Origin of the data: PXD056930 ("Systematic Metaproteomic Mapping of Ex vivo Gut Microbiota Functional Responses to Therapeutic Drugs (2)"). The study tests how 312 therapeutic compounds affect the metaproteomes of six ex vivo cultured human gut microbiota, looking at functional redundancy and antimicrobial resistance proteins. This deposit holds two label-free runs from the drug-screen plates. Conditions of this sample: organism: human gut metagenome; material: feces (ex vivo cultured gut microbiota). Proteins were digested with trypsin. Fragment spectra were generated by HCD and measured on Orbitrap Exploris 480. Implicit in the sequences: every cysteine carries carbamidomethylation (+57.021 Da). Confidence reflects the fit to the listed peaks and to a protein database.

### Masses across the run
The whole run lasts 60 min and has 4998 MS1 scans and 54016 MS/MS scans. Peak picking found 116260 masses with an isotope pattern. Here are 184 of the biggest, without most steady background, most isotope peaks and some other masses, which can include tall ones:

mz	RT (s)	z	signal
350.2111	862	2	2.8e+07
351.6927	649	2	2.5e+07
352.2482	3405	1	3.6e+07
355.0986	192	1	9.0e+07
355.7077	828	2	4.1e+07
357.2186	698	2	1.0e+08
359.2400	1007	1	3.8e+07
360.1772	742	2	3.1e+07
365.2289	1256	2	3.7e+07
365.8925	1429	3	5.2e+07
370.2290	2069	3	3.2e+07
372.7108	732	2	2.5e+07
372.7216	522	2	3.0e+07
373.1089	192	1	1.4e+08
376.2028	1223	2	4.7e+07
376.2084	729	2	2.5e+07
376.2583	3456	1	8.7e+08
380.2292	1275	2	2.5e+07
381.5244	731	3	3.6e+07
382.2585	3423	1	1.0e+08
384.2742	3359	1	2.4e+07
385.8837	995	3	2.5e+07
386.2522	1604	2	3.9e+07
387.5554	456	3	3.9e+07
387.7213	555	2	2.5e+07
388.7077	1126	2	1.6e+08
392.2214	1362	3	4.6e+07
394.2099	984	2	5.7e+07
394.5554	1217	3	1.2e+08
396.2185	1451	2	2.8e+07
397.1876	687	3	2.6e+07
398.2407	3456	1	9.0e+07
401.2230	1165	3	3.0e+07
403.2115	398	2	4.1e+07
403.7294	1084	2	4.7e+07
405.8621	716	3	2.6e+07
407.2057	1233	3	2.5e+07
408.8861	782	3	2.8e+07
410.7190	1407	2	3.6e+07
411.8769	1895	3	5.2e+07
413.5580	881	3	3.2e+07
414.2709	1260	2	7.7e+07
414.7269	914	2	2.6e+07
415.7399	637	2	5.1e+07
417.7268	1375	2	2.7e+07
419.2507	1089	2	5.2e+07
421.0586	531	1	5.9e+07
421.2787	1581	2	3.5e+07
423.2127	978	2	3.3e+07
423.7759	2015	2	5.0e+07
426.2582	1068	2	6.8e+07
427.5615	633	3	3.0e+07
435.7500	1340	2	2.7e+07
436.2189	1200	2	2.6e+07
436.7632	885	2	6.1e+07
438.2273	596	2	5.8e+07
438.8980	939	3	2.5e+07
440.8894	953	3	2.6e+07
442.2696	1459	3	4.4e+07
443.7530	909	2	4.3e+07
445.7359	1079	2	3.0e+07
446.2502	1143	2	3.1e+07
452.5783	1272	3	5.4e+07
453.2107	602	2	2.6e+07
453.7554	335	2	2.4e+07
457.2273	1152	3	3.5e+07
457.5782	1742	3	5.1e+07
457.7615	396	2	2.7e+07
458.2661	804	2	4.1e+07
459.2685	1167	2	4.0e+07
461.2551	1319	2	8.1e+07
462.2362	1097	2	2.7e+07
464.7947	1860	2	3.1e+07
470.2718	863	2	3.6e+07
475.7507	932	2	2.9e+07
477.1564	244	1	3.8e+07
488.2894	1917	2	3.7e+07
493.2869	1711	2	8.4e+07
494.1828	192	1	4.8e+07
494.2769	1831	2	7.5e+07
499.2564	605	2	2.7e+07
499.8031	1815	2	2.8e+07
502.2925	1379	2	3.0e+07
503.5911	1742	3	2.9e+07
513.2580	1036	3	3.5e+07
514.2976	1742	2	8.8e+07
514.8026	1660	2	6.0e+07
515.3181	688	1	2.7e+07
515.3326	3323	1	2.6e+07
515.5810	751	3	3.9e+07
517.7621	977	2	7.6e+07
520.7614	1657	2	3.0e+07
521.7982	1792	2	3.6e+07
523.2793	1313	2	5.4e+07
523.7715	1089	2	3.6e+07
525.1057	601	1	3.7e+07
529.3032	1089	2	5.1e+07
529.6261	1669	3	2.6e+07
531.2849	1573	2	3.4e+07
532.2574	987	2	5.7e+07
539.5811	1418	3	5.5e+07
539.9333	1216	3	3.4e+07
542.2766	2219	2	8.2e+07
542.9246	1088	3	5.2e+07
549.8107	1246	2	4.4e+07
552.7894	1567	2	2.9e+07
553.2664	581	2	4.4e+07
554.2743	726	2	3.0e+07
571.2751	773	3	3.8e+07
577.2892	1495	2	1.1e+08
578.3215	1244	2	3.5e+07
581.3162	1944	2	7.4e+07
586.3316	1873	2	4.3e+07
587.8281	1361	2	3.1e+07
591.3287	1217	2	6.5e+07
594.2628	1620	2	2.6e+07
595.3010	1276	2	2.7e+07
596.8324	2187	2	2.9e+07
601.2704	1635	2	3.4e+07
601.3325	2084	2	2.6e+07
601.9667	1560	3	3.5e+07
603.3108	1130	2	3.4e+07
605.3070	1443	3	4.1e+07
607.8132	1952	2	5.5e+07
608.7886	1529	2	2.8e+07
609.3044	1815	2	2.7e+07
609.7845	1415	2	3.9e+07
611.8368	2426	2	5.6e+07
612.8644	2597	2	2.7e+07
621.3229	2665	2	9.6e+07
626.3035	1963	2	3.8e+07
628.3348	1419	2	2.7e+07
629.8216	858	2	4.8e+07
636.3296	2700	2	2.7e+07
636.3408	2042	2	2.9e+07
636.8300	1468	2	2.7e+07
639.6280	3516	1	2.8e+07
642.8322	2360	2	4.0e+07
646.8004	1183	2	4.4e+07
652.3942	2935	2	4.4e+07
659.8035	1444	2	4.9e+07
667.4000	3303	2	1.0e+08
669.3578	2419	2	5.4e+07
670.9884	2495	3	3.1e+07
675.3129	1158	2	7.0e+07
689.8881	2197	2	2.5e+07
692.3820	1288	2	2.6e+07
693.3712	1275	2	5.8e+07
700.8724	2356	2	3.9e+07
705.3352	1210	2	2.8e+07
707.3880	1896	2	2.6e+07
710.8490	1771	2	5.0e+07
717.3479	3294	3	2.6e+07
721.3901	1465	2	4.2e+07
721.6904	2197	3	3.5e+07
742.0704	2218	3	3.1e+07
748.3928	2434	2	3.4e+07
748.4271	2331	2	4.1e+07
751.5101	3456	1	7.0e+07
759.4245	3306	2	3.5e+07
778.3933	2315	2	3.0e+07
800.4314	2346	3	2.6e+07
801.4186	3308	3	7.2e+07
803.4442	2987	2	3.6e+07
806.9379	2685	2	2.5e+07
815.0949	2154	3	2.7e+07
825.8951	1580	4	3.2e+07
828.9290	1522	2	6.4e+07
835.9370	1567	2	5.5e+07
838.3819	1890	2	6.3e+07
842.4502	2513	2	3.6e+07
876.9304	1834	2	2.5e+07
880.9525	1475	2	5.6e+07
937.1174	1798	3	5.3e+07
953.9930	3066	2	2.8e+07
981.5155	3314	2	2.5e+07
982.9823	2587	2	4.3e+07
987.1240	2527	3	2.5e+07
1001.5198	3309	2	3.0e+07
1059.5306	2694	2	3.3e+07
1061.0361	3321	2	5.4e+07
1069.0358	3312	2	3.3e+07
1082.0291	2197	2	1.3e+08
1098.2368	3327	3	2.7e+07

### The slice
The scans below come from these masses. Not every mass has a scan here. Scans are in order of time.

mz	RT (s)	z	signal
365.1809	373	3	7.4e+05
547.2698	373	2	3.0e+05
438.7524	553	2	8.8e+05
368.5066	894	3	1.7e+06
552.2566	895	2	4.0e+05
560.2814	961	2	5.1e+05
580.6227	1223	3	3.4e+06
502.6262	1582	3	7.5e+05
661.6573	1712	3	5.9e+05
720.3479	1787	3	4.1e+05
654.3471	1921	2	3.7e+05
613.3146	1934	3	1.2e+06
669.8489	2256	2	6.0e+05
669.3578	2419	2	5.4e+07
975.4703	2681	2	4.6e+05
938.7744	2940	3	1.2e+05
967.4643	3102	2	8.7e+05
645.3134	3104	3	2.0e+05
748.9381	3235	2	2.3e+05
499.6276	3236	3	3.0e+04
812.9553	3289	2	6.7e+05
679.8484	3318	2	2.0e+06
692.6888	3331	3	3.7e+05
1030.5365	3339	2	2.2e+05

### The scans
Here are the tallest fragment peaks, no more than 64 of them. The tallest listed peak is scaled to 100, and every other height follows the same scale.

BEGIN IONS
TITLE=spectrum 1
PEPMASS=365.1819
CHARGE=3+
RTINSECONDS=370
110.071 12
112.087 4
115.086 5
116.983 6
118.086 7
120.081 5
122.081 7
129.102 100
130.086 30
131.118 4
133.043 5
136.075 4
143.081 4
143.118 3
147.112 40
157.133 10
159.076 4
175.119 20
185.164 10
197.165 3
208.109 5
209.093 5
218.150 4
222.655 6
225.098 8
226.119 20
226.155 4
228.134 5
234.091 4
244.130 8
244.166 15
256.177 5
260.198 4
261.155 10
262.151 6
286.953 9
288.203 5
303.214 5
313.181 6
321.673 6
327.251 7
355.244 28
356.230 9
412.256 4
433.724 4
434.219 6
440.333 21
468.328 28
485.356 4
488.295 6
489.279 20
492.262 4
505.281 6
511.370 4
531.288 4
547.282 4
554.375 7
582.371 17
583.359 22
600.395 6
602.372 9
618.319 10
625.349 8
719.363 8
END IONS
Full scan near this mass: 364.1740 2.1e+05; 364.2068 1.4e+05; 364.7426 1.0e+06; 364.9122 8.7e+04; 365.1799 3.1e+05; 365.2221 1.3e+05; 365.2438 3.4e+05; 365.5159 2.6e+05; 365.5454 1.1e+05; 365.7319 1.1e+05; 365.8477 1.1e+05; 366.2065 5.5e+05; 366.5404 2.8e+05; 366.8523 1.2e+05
Fragment matches: 147.112 y1 | 303.214 y2 | 489.279 y4 | 618.319 y5 | 719.363 y6 | 129.102 y1-H2O | 130.086 y1-NH3 | 112.087 imm(R-NH3) | 133.043 imm(C(cam))
Sequence: LCTTEADRK (confidence 0.98)

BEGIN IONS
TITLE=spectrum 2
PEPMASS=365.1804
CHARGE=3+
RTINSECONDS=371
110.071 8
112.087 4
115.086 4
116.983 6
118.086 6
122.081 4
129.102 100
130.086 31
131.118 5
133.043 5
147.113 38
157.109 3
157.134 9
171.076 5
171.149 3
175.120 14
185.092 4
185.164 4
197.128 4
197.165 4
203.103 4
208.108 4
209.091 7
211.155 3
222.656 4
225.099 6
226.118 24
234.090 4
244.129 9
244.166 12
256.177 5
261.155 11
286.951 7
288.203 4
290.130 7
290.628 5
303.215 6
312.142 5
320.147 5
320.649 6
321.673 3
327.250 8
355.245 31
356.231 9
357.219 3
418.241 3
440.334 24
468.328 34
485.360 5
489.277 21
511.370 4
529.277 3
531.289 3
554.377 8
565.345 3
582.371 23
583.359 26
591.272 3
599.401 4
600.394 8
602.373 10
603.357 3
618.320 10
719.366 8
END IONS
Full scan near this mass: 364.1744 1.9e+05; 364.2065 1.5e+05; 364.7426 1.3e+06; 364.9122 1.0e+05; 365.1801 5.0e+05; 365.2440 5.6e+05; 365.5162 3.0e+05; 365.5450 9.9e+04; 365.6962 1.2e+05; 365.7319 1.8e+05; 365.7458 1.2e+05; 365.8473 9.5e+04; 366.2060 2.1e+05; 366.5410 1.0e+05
The same precursor as scan 1 and at about the same time. Shared peaks include scan 1's y1, y2, y4, y5 and y6.
Fragment matches: 147.113 y1 | 303.215 y2 | 418.241 y3 | 489.277 y4 | 618.320 y5 | 719.366 y6 | 129.102 y1-H2O | 130.086 y1-NH3 | 112.087 imm(R-NH3) | 133.043 imm(C(cam))
Sequence: LCTTEADRK (confidence 0.99)

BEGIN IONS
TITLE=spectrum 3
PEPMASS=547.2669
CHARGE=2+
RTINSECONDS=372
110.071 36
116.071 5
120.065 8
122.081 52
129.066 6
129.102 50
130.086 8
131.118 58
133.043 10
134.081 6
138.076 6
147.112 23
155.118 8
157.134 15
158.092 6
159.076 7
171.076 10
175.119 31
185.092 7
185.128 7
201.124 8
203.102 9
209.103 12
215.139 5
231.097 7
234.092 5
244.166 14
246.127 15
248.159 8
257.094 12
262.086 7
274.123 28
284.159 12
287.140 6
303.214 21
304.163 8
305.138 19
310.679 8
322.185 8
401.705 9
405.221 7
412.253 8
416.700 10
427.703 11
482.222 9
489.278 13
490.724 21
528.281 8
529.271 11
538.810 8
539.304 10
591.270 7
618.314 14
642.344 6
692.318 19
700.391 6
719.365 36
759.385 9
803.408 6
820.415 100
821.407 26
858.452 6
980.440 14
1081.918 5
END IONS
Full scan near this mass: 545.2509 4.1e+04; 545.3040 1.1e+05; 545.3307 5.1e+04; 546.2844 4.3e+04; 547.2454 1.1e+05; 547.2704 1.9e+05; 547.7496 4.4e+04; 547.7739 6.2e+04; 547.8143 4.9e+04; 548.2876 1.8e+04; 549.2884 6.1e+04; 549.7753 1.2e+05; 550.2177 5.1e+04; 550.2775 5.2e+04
Same neutral mass as scan 2, at another charge and at about the same time. Shared peaks include scan 2's y1, y2, y4, y5 and y6.
Fragment matches: 147.112 y1 | 303.214 y2 | 489.278 y4 | 618.314 y5 | 719.365 y6 | 820.415 y7 | 980.440 y8 | 490.724 y8++ | 274.123 b2 | 129.102 y1-H2O | 130.086 y1-NH3 | 401.705 y7-H2O++ | 246.127 a2 | 133.043 imm(C(cam))
Sequence: LCTTEADRK (confidence 0.99)

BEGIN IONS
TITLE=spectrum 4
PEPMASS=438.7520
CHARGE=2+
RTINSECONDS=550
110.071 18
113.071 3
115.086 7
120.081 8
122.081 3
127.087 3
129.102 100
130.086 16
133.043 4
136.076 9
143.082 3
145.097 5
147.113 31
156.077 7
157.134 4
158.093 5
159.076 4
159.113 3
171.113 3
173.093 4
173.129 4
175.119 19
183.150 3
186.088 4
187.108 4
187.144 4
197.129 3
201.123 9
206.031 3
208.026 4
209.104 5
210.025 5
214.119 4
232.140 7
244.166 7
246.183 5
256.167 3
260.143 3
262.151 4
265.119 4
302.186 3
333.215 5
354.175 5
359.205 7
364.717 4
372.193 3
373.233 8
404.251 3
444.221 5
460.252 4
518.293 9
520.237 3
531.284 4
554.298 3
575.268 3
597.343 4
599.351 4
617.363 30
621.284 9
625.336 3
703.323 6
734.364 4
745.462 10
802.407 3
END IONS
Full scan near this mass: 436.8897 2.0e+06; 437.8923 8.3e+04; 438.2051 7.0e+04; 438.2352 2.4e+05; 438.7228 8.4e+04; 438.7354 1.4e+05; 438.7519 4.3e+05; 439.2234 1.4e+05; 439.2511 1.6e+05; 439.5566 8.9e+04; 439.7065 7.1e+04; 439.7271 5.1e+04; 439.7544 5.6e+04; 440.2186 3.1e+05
Fragment matches: 147.113 y1 | 246.183 y2 | 333.215 y3 | 404.251 y4 | 518.293 y5 | 617.363 y6 | 745.462 y7 | 373.233 y7++ | 260.143 b2 | 129.102 y1-H2O | 130.086 y1-NH3 | 599.351 y6-H2O | 364.717 y7-NH3++
Sequence: MKVNASVK (confidence 0.99)

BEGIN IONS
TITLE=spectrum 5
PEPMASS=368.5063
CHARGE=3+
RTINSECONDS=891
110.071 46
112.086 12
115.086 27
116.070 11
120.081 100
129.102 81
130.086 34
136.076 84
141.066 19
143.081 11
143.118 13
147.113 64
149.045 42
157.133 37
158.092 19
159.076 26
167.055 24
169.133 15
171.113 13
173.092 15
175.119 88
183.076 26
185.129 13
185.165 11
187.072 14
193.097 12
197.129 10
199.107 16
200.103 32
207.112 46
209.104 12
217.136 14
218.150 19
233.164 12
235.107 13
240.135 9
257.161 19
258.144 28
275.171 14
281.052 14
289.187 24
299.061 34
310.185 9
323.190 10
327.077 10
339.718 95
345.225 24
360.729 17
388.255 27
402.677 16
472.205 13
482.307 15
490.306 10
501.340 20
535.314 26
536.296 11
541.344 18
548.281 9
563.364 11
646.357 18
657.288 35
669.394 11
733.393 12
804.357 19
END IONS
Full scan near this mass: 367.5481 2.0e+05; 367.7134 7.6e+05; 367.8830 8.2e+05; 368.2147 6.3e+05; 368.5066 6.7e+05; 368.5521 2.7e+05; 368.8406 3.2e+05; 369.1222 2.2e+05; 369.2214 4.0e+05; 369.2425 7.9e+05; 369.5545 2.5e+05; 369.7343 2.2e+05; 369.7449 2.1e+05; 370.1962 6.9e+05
Fragment matches: 175.119 y1 | 472.205 y3 | 657.288 y5 | 804.357 y6 | 402.677 y6++ | 171.113 b2 | 158.092 y1-NH3 | 143.118 a2 | 110.071 imm(H) | 112.086 imm(R-NH3) | 120.081 imm(F)
Sequence: LGEFGQCHR (confidence 0.98)

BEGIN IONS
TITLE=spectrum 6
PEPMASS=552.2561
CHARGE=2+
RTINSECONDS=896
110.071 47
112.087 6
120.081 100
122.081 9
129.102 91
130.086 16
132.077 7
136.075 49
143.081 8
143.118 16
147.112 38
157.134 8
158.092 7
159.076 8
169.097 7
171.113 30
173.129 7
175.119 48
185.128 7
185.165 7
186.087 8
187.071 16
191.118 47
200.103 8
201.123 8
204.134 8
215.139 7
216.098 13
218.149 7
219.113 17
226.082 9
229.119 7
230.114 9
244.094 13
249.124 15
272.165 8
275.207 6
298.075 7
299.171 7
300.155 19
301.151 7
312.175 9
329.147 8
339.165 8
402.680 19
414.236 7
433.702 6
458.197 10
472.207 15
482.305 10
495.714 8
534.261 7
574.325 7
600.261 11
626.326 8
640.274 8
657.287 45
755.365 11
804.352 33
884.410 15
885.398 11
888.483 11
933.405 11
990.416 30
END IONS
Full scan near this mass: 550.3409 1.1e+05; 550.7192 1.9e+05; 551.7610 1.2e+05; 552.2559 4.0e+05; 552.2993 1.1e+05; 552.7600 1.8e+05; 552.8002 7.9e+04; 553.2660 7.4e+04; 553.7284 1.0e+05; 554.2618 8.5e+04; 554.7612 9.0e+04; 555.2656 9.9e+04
Same neutral mass as scan 5, at another charge and at about the same time. The peaks in common include that scan's b2, y1, y3, y5, y6 and y6++.
Fragment matches: 175.119 y1 | 312.175 y2 | 472.207 y3 | 600.261 y4 | 657.287 y5 | 329.147 y5++ | 804.352 y6 | 402.680 y6++ | 933.405 y7 | 990.416 y8 | 495.714 y8++ | 171.113 b2 | 300.155 b3 | 158.092 y1-NH3 | 458.197 y7-H2O++ | 143.118 a2 | 272.165 a3 | 159.076 internal GE-CO | 186.087 internal GQ | 187.071 internal GE | 110.071 imm(H) | 112.087 imm(R-NH3) | 120.081 imm(F)
Sequence: LGEFGQCHR (confidence 0.99)

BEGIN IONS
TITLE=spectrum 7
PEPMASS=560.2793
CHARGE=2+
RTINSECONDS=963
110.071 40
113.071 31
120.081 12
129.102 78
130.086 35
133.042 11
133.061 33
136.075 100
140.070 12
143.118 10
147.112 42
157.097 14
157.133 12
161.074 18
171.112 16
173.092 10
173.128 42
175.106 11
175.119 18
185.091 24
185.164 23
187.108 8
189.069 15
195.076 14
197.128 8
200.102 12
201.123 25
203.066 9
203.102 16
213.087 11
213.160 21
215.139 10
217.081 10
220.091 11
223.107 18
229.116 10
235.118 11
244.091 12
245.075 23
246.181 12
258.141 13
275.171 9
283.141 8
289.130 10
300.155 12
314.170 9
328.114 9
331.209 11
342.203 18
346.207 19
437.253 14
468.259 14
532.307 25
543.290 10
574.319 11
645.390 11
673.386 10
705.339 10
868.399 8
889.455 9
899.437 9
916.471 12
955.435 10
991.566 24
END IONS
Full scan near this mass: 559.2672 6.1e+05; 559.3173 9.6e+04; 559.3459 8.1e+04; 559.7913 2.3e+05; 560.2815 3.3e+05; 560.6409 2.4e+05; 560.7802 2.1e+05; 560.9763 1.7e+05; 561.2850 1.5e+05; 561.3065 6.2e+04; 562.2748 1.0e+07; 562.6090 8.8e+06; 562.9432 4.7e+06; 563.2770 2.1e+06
Fragment matches: 147.112 y1 | 275.171 y2 | 346.207 y3 | 532.307 y5 | 645.390 y6 | 889.455 y8 | 129.102 y1-H2O | 130.086 y1-NH3 | 258.141 y2-NH3 | 213.087 b2-H2O | 328.114 b3-H2O | 955.435 b9-H2O | 203.102 a2
Sequence: ETDELSVAQK (confidence 0.99)

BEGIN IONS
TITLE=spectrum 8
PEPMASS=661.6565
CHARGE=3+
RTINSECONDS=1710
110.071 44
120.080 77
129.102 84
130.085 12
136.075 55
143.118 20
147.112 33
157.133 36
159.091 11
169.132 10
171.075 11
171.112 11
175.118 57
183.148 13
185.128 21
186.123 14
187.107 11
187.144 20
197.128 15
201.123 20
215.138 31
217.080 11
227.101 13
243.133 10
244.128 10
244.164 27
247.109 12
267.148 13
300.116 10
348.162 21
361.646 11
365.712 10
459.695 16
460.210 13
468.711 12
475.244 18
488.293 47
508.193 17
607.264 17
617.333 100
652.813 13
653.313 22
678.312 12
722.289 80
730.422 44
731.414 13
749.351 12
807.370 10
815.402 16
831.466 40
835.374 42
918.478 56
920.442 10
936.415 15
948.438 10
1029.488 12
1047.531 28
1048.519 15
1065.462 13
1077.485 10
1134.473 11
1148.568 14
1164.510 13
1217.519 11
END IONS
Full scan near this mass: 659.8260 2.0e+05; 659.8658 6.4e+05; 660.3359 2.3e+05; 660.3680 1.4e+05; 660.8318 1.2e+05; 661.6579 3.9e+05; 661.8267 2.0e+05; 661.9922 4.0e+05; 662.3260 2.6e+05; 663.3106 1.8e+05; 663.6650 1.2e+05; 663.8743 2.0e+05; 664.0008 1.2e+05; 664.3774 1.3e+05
Fragment matches: 175.118 y1 | 488.293 y4 | 617.333 y5 | 730.422 y6 | 365.712 y6++ | 831.466 y7 | 918.478 y8 | 1047.531 y9 | 1148.568 y10 | 348.162 b3 | 508.193 b4 | 607.264 b5 | 722.289 b6 | 361.646 b6++ | 835.374 b7 | 936.415 b8 | 468.711 b8++ | 1065.462 b9 | 460.210 b8-NH3++ | 1134.473 b10-H2O | 187.144 internal LT-CO | 197.128 internal LT-H2O | 215.138 internal LT | 217.080 internal ES | 243.133 internal IE | 110.071 imm(H)
Sequence: [Gln->pyro-Glu]-QVHCVDLTESTIEANKR (confidence 0.99)

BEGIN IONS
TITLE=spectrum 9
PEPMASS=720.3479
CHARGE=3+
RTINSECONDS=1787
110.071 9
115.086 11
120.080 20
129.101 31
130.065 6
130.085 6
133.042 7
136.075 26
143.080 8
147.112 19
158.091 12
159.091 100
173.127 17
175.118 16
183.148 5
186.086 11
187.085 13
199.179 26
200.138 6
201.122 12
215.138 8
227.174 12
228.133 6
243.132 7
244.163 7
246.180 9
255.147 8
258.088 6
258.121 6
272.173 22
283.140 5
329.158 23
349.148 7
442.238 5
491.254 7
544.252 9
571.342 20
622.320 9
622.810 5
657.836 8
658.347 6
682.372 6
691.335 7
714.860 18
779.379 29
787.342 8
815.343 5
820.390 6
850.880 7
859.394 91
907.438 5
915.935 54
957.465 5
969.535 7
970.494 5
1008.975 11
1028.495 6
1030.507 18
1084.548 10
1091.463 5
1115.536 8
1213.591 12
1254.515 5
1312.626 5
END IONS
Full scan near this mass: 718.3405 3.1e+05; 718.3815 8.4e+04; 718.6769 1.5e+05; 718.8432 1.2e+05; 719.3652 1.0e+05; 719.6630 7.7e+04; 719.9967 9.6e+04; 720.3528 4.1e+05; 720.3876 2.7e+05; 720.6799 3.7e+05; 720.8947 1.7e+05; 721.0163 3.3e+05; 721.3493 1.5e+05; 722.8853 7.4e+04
Fragment matches: 175.118 y1 | 491.254 y4 | 691.335 y6 | 1030.507 y9 | 622.320 y11++ | 657.836 y12++ | 714.860 y13++ | 779.379 y14++ | 859.394 y15++ | 915.935 y16++ | 1008.975 y17++ | 143.080 b2 | 329.158 b3 | 442.238 b4 | 158.091 y1-NH3 | 850.880 y15-NH3++ | 115.086 a2 | 186.086 internal NA | 215.138 internal IE-CO | 243.132 internal IE | 258.121 internal AW | 133.042 imm(C(cam)) | 159.091 imm(W)
Sequence: AAWLCENAGRPIEAETNTR (confidence 0.99)

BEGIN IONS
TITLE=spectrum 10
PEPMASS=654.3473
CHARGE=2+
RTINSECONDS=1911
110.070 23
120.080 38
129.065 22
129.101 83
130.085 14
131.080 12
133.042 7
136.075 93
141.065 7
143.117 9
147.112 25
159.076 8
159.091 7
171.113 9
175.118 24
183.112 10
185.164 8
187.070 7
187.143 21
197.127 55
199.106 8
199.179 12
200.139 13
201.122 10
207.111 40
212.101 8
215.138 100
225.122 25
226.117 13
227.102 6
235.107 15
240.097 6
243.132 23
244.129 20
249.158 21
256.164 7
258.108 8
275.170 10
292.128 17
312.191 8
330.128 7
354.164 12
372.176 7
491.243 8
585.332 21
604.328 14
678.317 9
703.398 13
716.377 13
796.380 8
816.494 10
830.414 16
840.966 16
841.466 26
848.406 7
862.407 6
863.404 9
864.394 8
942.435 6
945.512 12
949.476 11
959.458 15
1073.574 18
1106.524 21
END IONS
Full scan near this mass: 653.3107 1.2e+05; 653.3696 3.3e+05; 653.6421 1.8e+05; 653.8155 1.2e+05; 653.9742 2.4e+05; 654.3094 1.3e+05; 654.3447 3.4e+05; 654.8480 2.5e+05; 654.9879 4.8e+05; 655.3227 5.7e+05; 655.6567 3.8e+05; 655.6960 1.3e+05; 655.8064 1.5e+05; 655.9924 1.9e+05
Fragment matches: 147.112 y1 | 275.170 y3 | 491.243 y5 | 604.328 y6 | 703.398 y7 | 945.512 y9 | 1073.574 y11 | 235.107 b2 | 292.128 b3 | 129.101 y1-H2O | 130.085 y1-NH3 | 200.139 y2-H2O | 201.122 y2-NH3 | 207.111 a2 | 240.097 internal GAE-H2O | 258.108 internal GAE | 136.075 imm(Y)
Sequence: AYGAELVLSEGAK (confidence 0.99)

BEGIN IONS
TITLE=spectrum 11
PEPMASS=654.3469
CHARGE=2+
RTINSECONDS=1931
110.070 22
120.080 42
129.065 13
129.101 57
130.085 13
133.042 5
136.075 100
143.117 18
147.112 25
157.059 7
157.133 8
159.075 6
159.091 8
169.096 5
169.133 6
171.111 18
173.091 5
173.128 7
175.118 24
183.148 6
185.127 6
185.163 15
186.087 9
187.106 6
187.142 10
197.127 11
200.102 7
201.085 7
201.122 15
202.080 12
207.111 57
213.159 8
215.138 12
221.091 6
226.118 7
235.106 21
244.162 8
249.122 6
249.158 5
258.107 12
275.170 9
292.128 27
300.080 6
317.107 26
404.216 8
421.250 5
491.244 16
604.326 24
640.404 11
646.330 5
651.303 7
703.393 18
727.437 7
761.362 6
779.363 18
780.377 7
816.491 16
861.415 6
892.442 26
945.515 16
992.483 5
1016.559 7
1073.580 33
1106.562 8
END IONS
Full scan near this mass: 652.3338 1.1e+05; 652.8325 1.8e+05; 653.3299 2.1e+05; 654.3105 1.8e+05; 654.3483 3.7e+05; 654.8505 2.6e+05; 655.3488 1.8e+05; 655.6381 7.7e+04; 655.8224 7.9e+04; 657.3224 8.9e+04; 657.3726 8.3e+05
The same precursor as scan 10 and at about the same time. Recurring here: that scan's b3, y1, y3, y5, y6, y7, y9 and y11.
Fragment matches: 147.112 y1 | 275.170 y3 | 404.216 y4 | 491.244 y5 | 604.326 y6 | 703.393 y7 | 945.515 y9 | 1016.559 y10 | 1073.580 y11 | 235.106 b2 | 292.128 b3 | 129.101 y1-H2O | 130.085 y1-NH3 | 201.122 y2-NH3 | 207.111 a2 | 129.065 internal GA | 173.091 internal AE-CO | 185.163 internal LV-CO | 201.085 internal AE | 213.159 internal LV | 221.091 internal YG | 258.107 internal GAE | 136.075 imm(Y)
Sequence: AYGAELVLSEGAK (confidence 0.99)
Likely co-fragmented peptide: SNDVIQDDVFR, 2+, precursor 654.31. Ions: 175.118 y1 | 202.080 b2 | 317.107 b3 | 421.250 y3 | 651.303 y5 | 779.363 y6 | 892.442 y7

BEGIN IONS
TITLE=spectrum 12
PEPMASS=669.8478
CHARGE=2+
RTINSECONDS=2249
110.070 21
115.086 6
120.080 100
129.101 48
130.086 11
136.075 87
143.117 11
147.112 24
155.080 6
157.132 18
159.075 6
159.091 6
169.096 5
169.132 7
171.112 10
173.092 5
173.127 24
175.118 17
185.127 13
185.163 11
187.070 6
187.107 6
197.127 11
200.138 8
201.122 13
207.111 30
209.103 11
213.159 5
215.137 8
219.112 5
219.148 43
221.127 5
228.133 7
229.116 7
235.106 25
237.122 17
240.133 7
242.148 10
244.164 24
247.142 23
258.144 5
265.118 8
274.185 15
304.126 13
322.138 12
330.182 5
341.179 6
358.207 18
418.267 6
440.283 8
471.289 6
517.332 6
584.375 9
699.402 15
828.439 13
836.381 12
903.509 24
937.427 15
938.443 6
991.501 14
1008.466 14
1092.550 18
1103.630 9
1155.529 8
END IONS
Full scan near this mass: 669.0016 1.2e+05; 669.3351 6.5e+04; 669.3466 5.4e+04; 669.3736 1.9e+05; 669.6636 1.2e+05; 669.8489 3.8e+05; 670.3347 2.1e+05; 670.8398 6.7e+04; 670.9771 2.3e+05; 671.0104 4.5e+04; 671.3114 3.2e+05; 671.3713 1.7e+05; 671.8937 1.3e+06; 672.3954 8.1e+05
Fragment matches: 147.112 y1 | 244.164 y2 | 358.207 y3 | 471.289 y4 | 584.375 y5 | 699.402 y6 | 828.439 y7 | 991.501 y8 | 1092.550 y9 | 247.142 b2 | 129.101 y1-H2O | 130.086 y1-NH3 | 341.179 y3-NH3 | 330.182 b3-H2O | 219.148 a2 | 200.138 internal IN-CO | 201.122 internal N[Deamidated]L-CO | 228.133 internal IN | 229.116 internal N[Deamidated]L | 237.122 internal TY-CO | 265.118 internal TY | 120.080 imm(F) | 136.075 imm(Y)
Sequence: VFTYEN[Deamidated]LINPK (confidence 0.99)

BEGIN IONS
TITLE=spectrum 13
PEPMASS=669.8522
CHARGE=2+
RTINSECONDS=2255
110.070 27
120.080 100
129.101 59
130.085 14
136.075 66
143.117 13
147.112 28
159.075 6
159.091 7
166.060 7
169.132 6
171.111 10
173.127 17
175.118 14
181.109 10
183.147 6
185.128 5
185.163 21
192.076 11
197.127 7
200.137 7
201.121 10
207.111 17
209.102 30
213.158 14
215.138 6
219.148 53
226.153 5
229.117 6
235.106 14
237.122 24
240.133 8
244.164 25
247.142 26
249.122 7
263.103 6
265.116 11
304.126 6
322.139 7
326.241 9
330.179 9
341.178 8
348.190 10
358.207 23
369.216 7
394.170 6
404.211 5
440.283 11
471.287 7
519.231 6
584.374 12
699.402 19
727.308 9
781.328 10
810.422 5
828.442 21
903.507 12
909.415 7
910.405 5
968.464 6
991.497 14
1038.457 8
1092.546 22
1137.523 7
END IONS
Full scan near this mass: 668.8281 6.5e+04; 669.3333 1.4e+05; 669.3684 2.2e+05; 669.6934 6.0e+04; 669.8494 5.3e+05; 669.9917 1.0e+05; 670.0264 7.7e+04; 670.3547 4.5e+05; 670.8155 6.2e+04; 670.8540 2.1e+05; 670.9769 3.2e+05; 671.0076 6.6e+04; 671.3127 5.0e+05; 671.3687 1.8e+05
The same precursor as scan 12 and at about the same time. Recurring here: that scan's y2, y3, y4, y5, y6, y7, y8 and y9.
Fragment matches: 147.112 y1 | 244.164 y2 | 358.207 y3 | 471.287 y4 | 584.374 y5 | 699.402 y6 | 828.442 y7 | 991.497 y8 | 1092.546 y9 | 247.142 b2 | 348.190 b3 | 129.101 y1-H2O | 130.085 y1-NH3 | 226.153 y2-H2O | 341.178 y3-NH3 | 810.422 y7-H2O | 330.179 b3-H2O | 219.148 a2 | 201.121 internal N[Deamidated]L-CO | 229.117 internal N[Deamidated]L | 237.122 internal TY-CO | 249.122 internal FT | 265.116 internal TY | 120.080 imm(F) | 136.075 imm(Y)
Sequence: VFTYEN[Deamidated]LINPK (confidence 0.99)

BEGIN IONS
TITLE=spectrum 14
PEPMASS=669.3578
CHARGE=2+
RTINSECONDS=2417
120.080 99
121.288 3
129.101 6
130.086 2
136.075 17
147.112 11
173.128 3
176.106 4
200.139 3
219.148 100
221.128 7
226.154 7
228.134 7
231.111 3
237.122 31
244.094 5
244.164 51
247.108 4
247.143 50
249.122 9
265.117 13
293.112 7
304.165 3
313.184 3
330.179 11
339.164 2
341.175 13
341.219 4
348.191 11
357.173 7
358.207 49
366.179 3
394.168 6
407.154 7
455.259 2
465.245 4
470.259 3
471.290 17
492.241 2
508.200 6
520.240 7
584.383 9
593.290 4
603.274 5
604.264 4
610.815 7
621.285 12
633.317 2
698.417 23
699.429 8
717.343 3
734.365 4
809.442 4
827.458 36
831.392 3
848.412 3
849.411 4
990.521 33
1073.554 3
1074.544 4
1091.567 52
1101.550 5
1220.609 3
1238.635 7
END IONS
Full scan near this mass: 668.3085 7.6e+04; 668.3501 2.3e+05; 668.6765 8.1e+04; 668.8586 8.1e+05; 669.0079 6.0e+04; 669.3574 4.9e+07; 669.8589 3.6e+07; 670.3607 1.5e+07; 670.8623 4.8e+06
Against scan 12, this peptide measures about 0.98 Da lighter. Shared peaks include that scan's b2, y1, y2, y3 and y4. Moved by the same mass: scan 12's y6 to 698.417, y7 to 827.458, y8 to 990.521, y9 to 1091.567.
Fragment matches: 147.112 y1 | 244.164 y2 | 358.207 y3 | 471.290 y4 | 698.417 y6 | 827.458 y7 | 990.521 y8 | 1091.567 y9 | 1238.635 y10 | 247.143 b2 | 348.191 b3 | 129.101 y1-H2O | 130.086 y1-NH3 | 226.154 y2-H2O | 809.442 y7-H2O | 1073.554 y9-H2O | 1074.544 y9-NH3 | 610.815 y10-H2O++ | 330.179 b3-H2O | 849.411 b7-H2O | 219.148 a2 | 200.139 internal NL-CO | 221.128 internal FT-CO | 228.134 internal NL | 231.111 internal FT-H2O | 237.122 internal TY-CO | 247.108 internal TY-H2O | 249.122 internal FT | 265.117 internal TY | 293.112 internal YE | 339.164 internal ENL-H2O | 341.219 internal NLI | 357.173 internal ENL | 407.154 internal YEN | 455.259 internal NLIN | 470.259 internal ENLI | 508.200 internal TYEN | 520.240 internal YENL | 120.080 imm(F) | 136.075 imm(Y)
Sequence: VFTYENLINPK (confidence 0.99)

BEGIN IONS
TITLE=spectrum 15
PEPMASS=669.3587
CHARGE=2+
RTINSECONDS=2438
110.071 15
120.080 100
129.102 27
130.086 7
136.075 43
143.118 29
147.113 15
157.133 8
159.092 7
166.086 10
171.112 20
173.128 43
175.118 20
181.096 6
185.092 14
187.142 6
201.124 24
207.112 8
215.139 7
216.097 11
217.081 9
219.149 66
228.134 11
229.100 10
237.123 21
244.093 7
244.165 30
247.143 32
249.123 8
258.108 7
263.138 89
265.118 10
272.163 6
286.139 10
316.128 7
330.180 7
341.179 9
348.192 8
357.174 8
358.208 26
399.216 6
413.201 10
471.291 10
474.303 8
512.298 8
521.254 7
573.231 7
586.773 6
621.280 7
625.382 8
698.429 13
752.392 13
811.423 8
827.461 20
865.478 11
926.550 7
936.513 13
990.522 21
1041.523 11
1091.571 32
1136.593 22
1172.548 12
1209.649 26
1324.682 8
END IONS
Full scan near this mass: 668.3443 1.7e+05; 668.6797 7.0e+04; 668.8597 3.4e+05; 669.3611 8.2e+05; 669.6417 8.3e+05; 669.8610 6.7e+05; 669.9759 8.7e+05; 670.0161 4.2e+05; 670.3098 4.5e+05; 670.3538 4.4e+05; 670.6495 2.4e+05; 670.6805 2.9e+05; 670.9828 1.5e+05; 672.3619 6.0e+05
Same precursor as scan 14 and at about the same time. Recurring here: that scan's b3, y1, y2, y3, y4, y7, y8 and y9.
Fragment matches: 147.113 y1 | 244.165 y2 | 358.208 y3 | 471.291 y4 | 827.461 y7 | 990.522 y8 | 1091.571 y9 | 247.143 b2 | 348.192 b3 | 129.102 y1-H2O | 130.086 y1-NH3 | 341.179 y3-NH3 | 330.180 b3-H2O | 219.149 a2 | 216.097 internal EN-CO | 228.134 internal NL | 237.123 internal TY-CO | 244.093 internal EN | 249.123 internal FT | 265.118 internal TY | 357.174 internal ENL | 120.080 imm(F) | 136.075 imm(Y)
Sequence: VFTYENLINPK (confidence 0.99)

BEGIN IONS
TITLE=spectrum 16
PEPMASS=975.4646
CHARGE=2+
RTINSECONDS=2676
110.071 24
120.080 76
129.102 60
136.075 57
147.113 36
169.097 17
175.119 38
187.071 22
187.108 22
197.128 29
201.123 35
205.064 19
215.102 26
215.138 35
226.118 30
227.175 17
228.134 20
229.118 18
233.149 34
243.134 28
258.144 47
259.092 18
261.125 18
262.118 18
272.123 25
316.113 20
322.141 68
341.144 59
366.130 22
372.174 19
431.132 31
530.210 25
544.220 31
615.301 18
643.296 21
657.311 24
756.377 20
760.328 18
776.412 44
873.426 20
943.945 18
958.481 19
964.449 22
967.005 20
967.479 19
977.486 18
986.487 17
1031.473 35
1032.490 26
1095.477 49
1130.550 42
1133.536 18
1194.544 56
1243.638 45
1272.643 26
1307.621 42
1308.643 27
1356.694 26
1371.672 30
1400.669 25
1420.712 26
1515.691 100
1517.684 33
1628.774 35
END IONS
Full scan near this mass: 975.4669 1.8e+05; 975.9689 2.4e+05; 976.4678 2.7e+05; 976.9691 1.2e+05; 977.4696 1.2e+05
Fragment matches: 322.141 y3 | 964.449 y8 | 1095.477 y9 | 1194.544 y10 | 1307.621 y11 | 1420.712 y12 | 215.102 b2 | 272.123 b3 | 530.210 b5 | 643.296 b6 | 756.377 b7 | 986.487 b9 | 1400.669 b12 | 1515.691 b13 | 1628.774 b14 | 258.144 y3-CH4SO | 1031.473 y9-CH4SO | 1130.550 y10-CH4SO | 1243.638 y11-CH4SO | 187.108 a2 | 615.301 a6 | 316.113 internal GEE | 372.174 internal EEL
Sequence: VDGEELLVMREEDIM[Oxidation]GV (confidence 0.99)

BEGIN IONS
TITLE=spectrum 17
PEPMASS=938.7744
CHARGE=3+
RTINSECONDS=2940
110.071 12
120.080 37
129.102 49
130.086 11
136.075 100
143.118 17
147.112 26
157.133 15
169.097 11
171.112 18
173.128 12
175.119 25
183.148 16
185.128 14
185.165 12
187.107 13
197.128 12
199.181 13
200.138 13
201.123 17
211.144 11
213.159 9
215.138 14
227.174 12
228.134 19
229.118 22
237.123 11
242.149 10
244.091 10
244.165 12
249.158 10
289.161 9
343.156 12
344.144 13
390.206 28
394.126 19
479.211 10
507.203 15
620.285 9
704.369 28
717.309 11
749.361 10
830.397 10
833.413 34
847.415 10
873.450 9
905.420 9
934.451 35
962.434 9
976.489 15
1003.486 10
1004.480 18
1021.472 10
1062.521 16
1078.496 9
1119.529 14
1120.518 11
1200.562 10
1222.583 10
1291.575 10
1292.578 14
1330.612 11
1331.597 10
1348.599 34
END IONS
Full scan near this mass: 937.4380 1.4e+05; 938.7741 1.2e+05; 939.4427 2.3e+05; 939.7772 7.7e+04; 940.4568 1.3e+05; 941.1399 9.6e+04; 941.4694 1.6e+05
Fragment matches: 175.119 y1 | 289.161 y2 | 390.206 y3 | 704.369 y6 | 833.413 y7 | 934.451 y8 | 1062.521 y9 | 1119.529 y10 | 1291.575 y12 | 1348.599 y13 | 394.126 b3 | 507.203 b4 | 620.285 b5 | 847.415 b7 | 962.434 b8 | 1330.612 y13-H2O | 1331.597 y13-NH3 | 717.309 b6-NH3 | 830.397 b7-NH3 | 479.211 a4 | 143.118 internal IG-CO | 171.112 internal IG | 197.128 internal IT-H2O | 199.181 internal LL-CO | 200.138 internal LN-CO | 201.123 internal DL-CO | 215.138 internal IT | 227.174 internal LL | 228.134 internal LN | 229.118 internal DL | 343.156 internal NLD | 344.144 internal DDL | 136.075 imm(Y) | 1292.578 y12 isotope
Sequence: YDDLLNLDVEYIGGDGQTESNITNR (confidence 0.99)

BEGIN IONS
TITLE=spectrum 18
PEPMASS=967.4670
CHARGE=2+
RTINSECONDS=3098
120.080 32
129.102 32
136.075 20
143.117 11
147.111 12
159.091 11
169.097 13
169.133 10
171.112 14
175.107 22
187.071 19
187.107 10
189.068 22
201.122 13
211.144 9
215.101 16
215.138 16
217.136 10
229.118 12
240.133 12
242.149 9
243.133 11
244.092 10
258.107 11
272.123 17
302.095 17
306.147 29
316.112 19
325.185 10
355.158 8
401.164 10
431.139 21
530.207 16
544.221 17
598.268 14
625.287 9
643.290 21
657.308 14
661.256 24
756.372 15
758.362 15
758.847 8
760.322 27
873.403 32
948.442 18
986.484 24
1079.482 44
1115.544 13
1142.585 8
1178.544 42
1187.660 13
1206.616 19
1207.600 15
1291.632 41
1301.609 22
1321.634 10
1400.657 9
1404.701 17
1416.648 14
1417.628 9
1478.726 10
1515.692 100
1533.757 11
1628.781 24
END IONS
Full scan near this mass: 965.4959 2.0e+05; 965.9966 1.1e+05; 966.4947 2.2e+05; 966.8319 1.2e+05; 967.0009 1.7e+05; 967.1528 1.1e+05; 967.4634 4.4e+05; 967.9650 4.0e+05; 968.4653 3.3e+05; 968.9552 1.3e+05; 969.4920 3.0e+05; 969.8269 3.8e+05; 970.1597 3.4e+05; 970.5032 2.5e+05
Relative to scan 16, the neutral mass is about 16.00 Da lighter. Shared peaks include that scan's b3, b5, b6, b7, b9, b12, b13 and b14. Moved by the same mass: scan 16's y3 to 306.147, y8 to 948.442, y9 to 1079.482, y10 to 1178.544, y11 to 1291.632.
Fragment matches: 175.107 y2 | 306.147 y3 | 948.442 y8 | 1079.482 y9 | 1178.544 y10 | 1291.632 y11 | 1404.701 y12 | 1533.757 y13 | 215.101 b2 | 272.123 b3 | 401.164 b4 | 530.207 b5 | 643.290 b6 | 756.372 b7 | 986.484 b9 | 1142.585 b10 | 1400.657 b12 | 1515.692 b13 | 1628.781 b14 | 625.287 b6-H2O | 187.107 a2 | 187.071 internal GE | 189.068 internal MG | 201.122 internal DI-CO | 215.138 internal EL-CO | 229.118 internal DI | 243.133 internal EL | 302.095 internal DGE | 316.112 internal GEE | 431.139 internal DGEE
Sequence: VDGEELLVMREEDIMGV (confidence 0.99)

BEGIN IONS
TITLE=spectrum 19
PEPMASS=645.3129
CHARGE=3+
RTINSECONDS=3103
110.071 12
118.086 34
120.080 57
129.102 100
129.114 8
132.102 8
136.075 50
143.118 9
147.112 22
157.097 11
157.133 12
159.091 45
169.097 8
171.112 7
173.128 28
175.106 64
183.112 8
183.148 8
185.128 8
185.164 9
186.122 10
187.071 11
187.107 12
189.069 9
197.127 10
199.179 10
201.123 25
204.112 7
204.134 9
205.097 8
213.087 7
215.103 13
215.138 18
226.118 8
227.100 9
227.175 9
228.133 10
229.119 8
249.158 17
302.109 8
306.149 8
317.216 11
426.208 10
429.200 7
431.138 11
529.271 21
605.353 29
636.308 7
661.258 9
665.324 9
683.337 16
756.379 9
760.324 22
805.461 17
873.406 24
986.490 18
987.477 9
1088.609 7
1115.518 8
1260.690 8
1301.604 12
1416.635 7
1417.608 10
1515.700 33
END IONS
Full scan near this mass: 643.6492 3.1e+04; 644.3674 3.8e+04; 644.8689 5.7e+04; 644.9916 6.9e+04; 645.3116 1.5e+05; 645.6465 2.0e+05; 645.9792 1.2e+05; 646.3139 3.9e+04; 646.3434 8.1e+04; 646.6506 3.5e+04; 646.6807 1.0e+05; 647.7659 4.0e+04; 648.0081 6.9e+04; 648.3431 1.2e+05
Same neutral mass as scan 18, at another charge and at about the same time. The peaks in common include that scan's b2, b7, b9, b13, y2 and y3.
Fragment matches: 118.086 y1 | 175.106 y2 | 306.149 y3 | 215.103 b2 | 756.379 b7 | 986.490 b9 | 636.308 b11++ | 1515.700 b13 | 157.097 y2-H2O | 187.107 a2 | 129.114 imm(R)
Sequence: VDGEELLVMREEDIMGV (confidence 0.99)

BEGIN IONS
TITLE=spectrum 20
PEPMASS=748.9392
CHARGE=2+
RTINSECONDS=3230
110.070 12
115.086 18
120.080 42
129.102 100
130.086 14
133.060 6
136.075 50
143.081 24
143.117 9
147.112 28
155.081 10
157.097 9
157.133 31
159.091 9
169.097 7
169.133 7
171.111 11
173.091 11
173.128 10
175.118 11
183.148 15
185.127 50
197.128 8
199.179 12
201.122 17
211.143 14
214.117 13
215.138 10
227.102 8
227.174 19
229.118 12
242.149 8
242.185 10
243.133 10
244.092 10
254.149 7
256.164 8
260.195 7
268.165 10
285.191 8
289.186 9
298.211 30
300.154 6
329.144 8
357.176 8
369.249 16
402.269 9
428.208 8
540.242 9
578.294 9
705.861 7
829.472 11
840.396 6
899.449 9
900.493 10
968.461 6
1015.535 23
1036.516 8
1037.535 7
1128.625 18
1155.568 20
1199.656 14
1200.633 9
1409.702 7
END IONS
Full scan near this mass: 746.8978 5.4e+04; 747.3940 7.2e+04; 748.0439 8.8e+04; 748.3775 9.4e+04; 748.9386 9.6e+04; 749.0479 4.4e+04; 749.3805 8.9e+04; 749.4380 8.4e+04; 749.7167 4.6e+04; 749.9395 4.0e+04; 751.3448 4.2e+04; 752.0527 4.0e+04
Fragment matches: 147.112 y1 | 289.186 y3 | 402.269 y4 | 829.472 y8 | 1015.535 y10 | 1128.625 y11 | 1199.656 y12 | 185.127 b2 | 298.211 b3 | 369.249 b4 | 129.102 y1-H2O | 130.086 y1-NH3 | 201.122 y2-NH3 | 157.133 a2 | 256.164 internal LAA | 300.154 internal ALD | 329.144 internal AEQ | 357.176 internal EQV
Sequence: ALLALDAAEQVLAAK (confidence 0.99)

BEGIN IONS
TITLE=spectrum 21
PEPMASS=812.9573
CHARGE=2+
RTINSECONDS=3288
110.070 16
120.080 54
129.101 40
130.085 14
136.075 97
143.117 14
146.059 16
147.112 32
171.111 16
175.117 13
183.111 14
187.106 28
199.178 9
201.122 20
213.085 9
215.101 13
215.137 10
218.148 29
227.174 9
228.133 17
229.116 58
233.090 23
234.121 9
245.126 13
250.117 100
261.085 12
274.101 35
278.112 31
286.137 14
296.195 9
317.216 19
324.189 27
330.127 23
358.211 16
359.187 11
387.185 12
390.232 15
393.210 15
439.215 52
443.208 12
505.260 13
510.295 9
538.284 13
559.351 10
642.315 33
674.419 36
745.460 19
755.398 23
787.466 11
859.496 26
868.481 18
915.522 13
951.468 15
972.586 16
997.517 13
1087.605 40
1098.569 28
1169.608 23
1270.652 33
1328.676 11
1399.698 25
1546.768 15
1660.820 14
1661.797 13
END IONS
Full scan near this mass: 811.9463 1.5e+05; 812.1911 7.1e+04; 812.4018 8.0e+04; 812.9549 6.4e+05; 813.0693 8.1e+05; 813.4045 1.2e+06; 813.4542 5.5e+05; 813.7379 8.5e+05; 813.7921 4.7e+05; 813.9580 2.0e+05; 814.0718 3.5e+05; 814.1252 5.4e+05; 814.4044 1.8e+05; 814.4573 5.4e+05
Fragment matches: 147.112 y1 | 218.148 y2 | 317.216 y3 | 674.419 y6 | 745.460 y7 | 859.496 y8 | 972.586 y9 | 1087.605 y10 | 324.189 b3 | 439.215 b4 | 538.284 b5 | 951.468 b9 | 129.101 y1-H2O | 130.085 y1-NH3 | 201.122 y2-NH3 | 183.111 a2 | 296.195 a3 | 330.127 internal DVD | 358.211 internal PFI | 443.208 internal IDVD | 120.080 imm(F)
Sequence: [Gln->pyro-Glu]-QVIDVDLNAPFIVAK (confidence 0.90)
Likely co-fragmented peptide: NYTGDILNFETATELLHDSGVK, 3+, precursor 813.07. Ions: 278.112 b2 | 390.232 y4 | 505.260 y5 | 642.315 y6 | 755.398 y7 | 868.481 y8 | 997.517 y9 | 1098.569 y10 | 1169.608 y11 | 1270.652 y12 | 1399.698 y13 | 1546.768 y14

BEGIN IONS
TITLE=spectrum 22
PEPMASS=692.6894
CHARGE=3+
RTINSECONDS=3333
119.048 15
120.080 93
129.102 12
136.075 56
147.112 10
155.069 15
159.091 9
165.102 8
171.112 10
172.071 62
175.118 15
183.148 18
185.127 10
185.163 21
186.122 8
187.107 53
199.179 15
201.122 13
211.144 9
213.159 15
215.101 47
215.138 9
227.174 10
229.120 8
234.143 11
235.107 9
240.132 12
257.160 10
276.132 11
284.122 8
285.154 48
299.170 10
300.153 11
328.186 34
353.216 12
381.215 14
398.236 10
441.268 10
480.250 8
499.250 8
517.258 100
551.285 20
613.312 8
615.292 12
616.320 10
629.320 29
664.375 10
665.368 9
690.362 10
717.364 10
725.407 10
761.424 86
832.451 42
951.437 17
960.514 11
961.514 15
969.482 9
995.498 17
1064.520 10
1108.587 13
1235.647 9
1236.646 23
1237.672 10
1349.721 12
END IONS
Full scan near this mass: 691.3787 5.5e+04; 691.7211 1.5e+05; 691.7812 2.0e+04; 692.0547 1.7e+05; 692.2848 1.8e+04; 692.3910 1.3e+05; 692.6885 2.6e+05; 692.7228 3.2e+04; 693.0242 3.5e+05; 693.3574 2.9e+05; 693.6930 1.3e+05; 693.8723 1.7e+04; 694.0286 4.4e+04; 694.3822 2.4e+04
Fragment matches: 147.112 y1 | 234.143 y2 | 517.258 y5 | 616.320 y6 | 717.364 y7 | 951.437 y9 | 1064.520 y10 | 172.071 b2 | 285.154 b3 | 398.236 b4 | 129.102 y1-H2O | 499.250 y5-H2O | 300.153 y6-NH3++ | 381.215 b4-NH3 | 995.498 b10-NH3 | 1108.587 b11-NH3 | 257.160 a3 | 284.122 internal PGE | 328.186 internal DVL
Sequence: GNLIADITDVLSM[Oxidation]TVPGESK (confidence 0.99)

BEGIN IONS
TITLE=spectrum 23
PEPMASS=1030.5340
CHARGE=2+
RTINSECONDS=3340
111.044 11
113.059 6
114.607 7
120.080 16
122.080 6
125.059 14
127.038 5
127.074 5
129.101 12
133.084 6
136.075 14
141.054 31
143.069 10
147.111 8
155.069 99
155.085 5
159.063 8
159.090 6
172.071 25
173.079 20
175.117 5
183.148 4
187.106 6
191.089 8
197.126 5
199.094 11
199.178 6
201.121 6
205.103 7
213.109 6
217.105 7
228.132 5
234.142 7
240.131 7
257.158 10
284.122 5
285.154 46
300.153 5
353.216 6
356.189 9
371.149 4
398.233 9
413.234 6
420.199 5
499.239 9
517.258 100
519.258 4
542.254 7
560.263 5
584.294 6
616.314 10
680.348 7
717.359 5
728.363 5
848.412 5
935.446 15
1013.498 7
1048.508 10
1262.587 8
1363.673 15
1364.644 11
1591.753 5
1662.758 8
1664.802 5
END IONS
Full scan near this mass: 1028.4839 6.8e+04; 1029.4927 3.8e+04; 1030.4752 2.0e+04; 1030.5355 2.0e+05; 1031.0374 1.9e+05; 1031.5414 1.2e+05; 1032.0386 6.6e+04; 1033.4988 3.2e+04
Relative to scan 22, the neutral mass is about 15.99 Da lighter. Shared peaks include scan 22's b2, b3, b4, y1, y2, y5, y6 and y7. Moved by the same mass: scan 22's y9 to 935.446, y10 to 1048.508.
Fragment matches: 147.111 y1 | 234.142 y2 | 420.199 y4 | 517.258 y5 | 616.314 y6 | 717.359 y7 | 848.412 y8 | 935.446 y9 | 1048.508 y10 | 1363.673 y13 | 1591.753 y15 | 172.071 b2 | 285.154 b3 | 398.233 b4 | 584.294 b6 | 129.101 y1-H2O | 499.239 y5-H2O | 680.348 b7-NH3 | 257.158 a3 | 284.122 internal PGE | 300.153 internal IAD | 413.234 internal LIAD
Sequence: GNLIADITDVLSMTVPGESK (confidence 0.99)

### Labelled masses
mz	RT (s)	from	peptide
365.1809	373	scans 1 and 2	LCTTEADRK
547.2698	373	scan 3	LCTTEADRK
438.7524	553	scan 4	MKVNASVK
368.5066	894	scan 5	LGEFGQCHR
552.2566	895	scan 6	LGEFGQCHR
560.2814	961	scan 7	ETDELSVAQK
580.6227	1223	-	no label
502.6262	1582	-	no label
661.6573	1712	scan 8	[Gln->pyro-Glu]-QVHCVDLTESTIEANKR
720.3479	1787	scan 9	AAWLCENAGRPIEAETNTR
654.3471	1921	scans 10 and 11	AYGAELVLSEGAK
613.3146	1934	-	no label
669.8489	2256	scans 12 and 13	VFTYEN[Deamidated]LINPK
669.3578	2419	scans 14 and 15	VFTYENLINPK
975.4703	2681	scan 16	VDGEELLVMREEDIM[Oxidation]GV
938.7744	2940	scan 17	YDDLLNLDVEYIGGDGQTESNITNR
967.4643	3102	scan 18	VDGEELLVMREEDIMGV
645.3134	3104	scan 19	VDGEELLVMREEDIMGV
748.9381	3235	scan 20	ALLALDAAEQVLAAK
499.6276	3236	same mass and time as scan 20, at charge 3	ALLALDAAEQVLAAK
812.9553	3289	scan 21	[Gln->pyro-Glu]-QVIDVDLNAPFIVAK
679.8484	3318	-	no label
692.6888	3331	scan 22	GNLIADITDVLSM[Oxidation]TVPGESK
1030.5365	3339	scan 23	GNLIADITDVLSMTVPGESK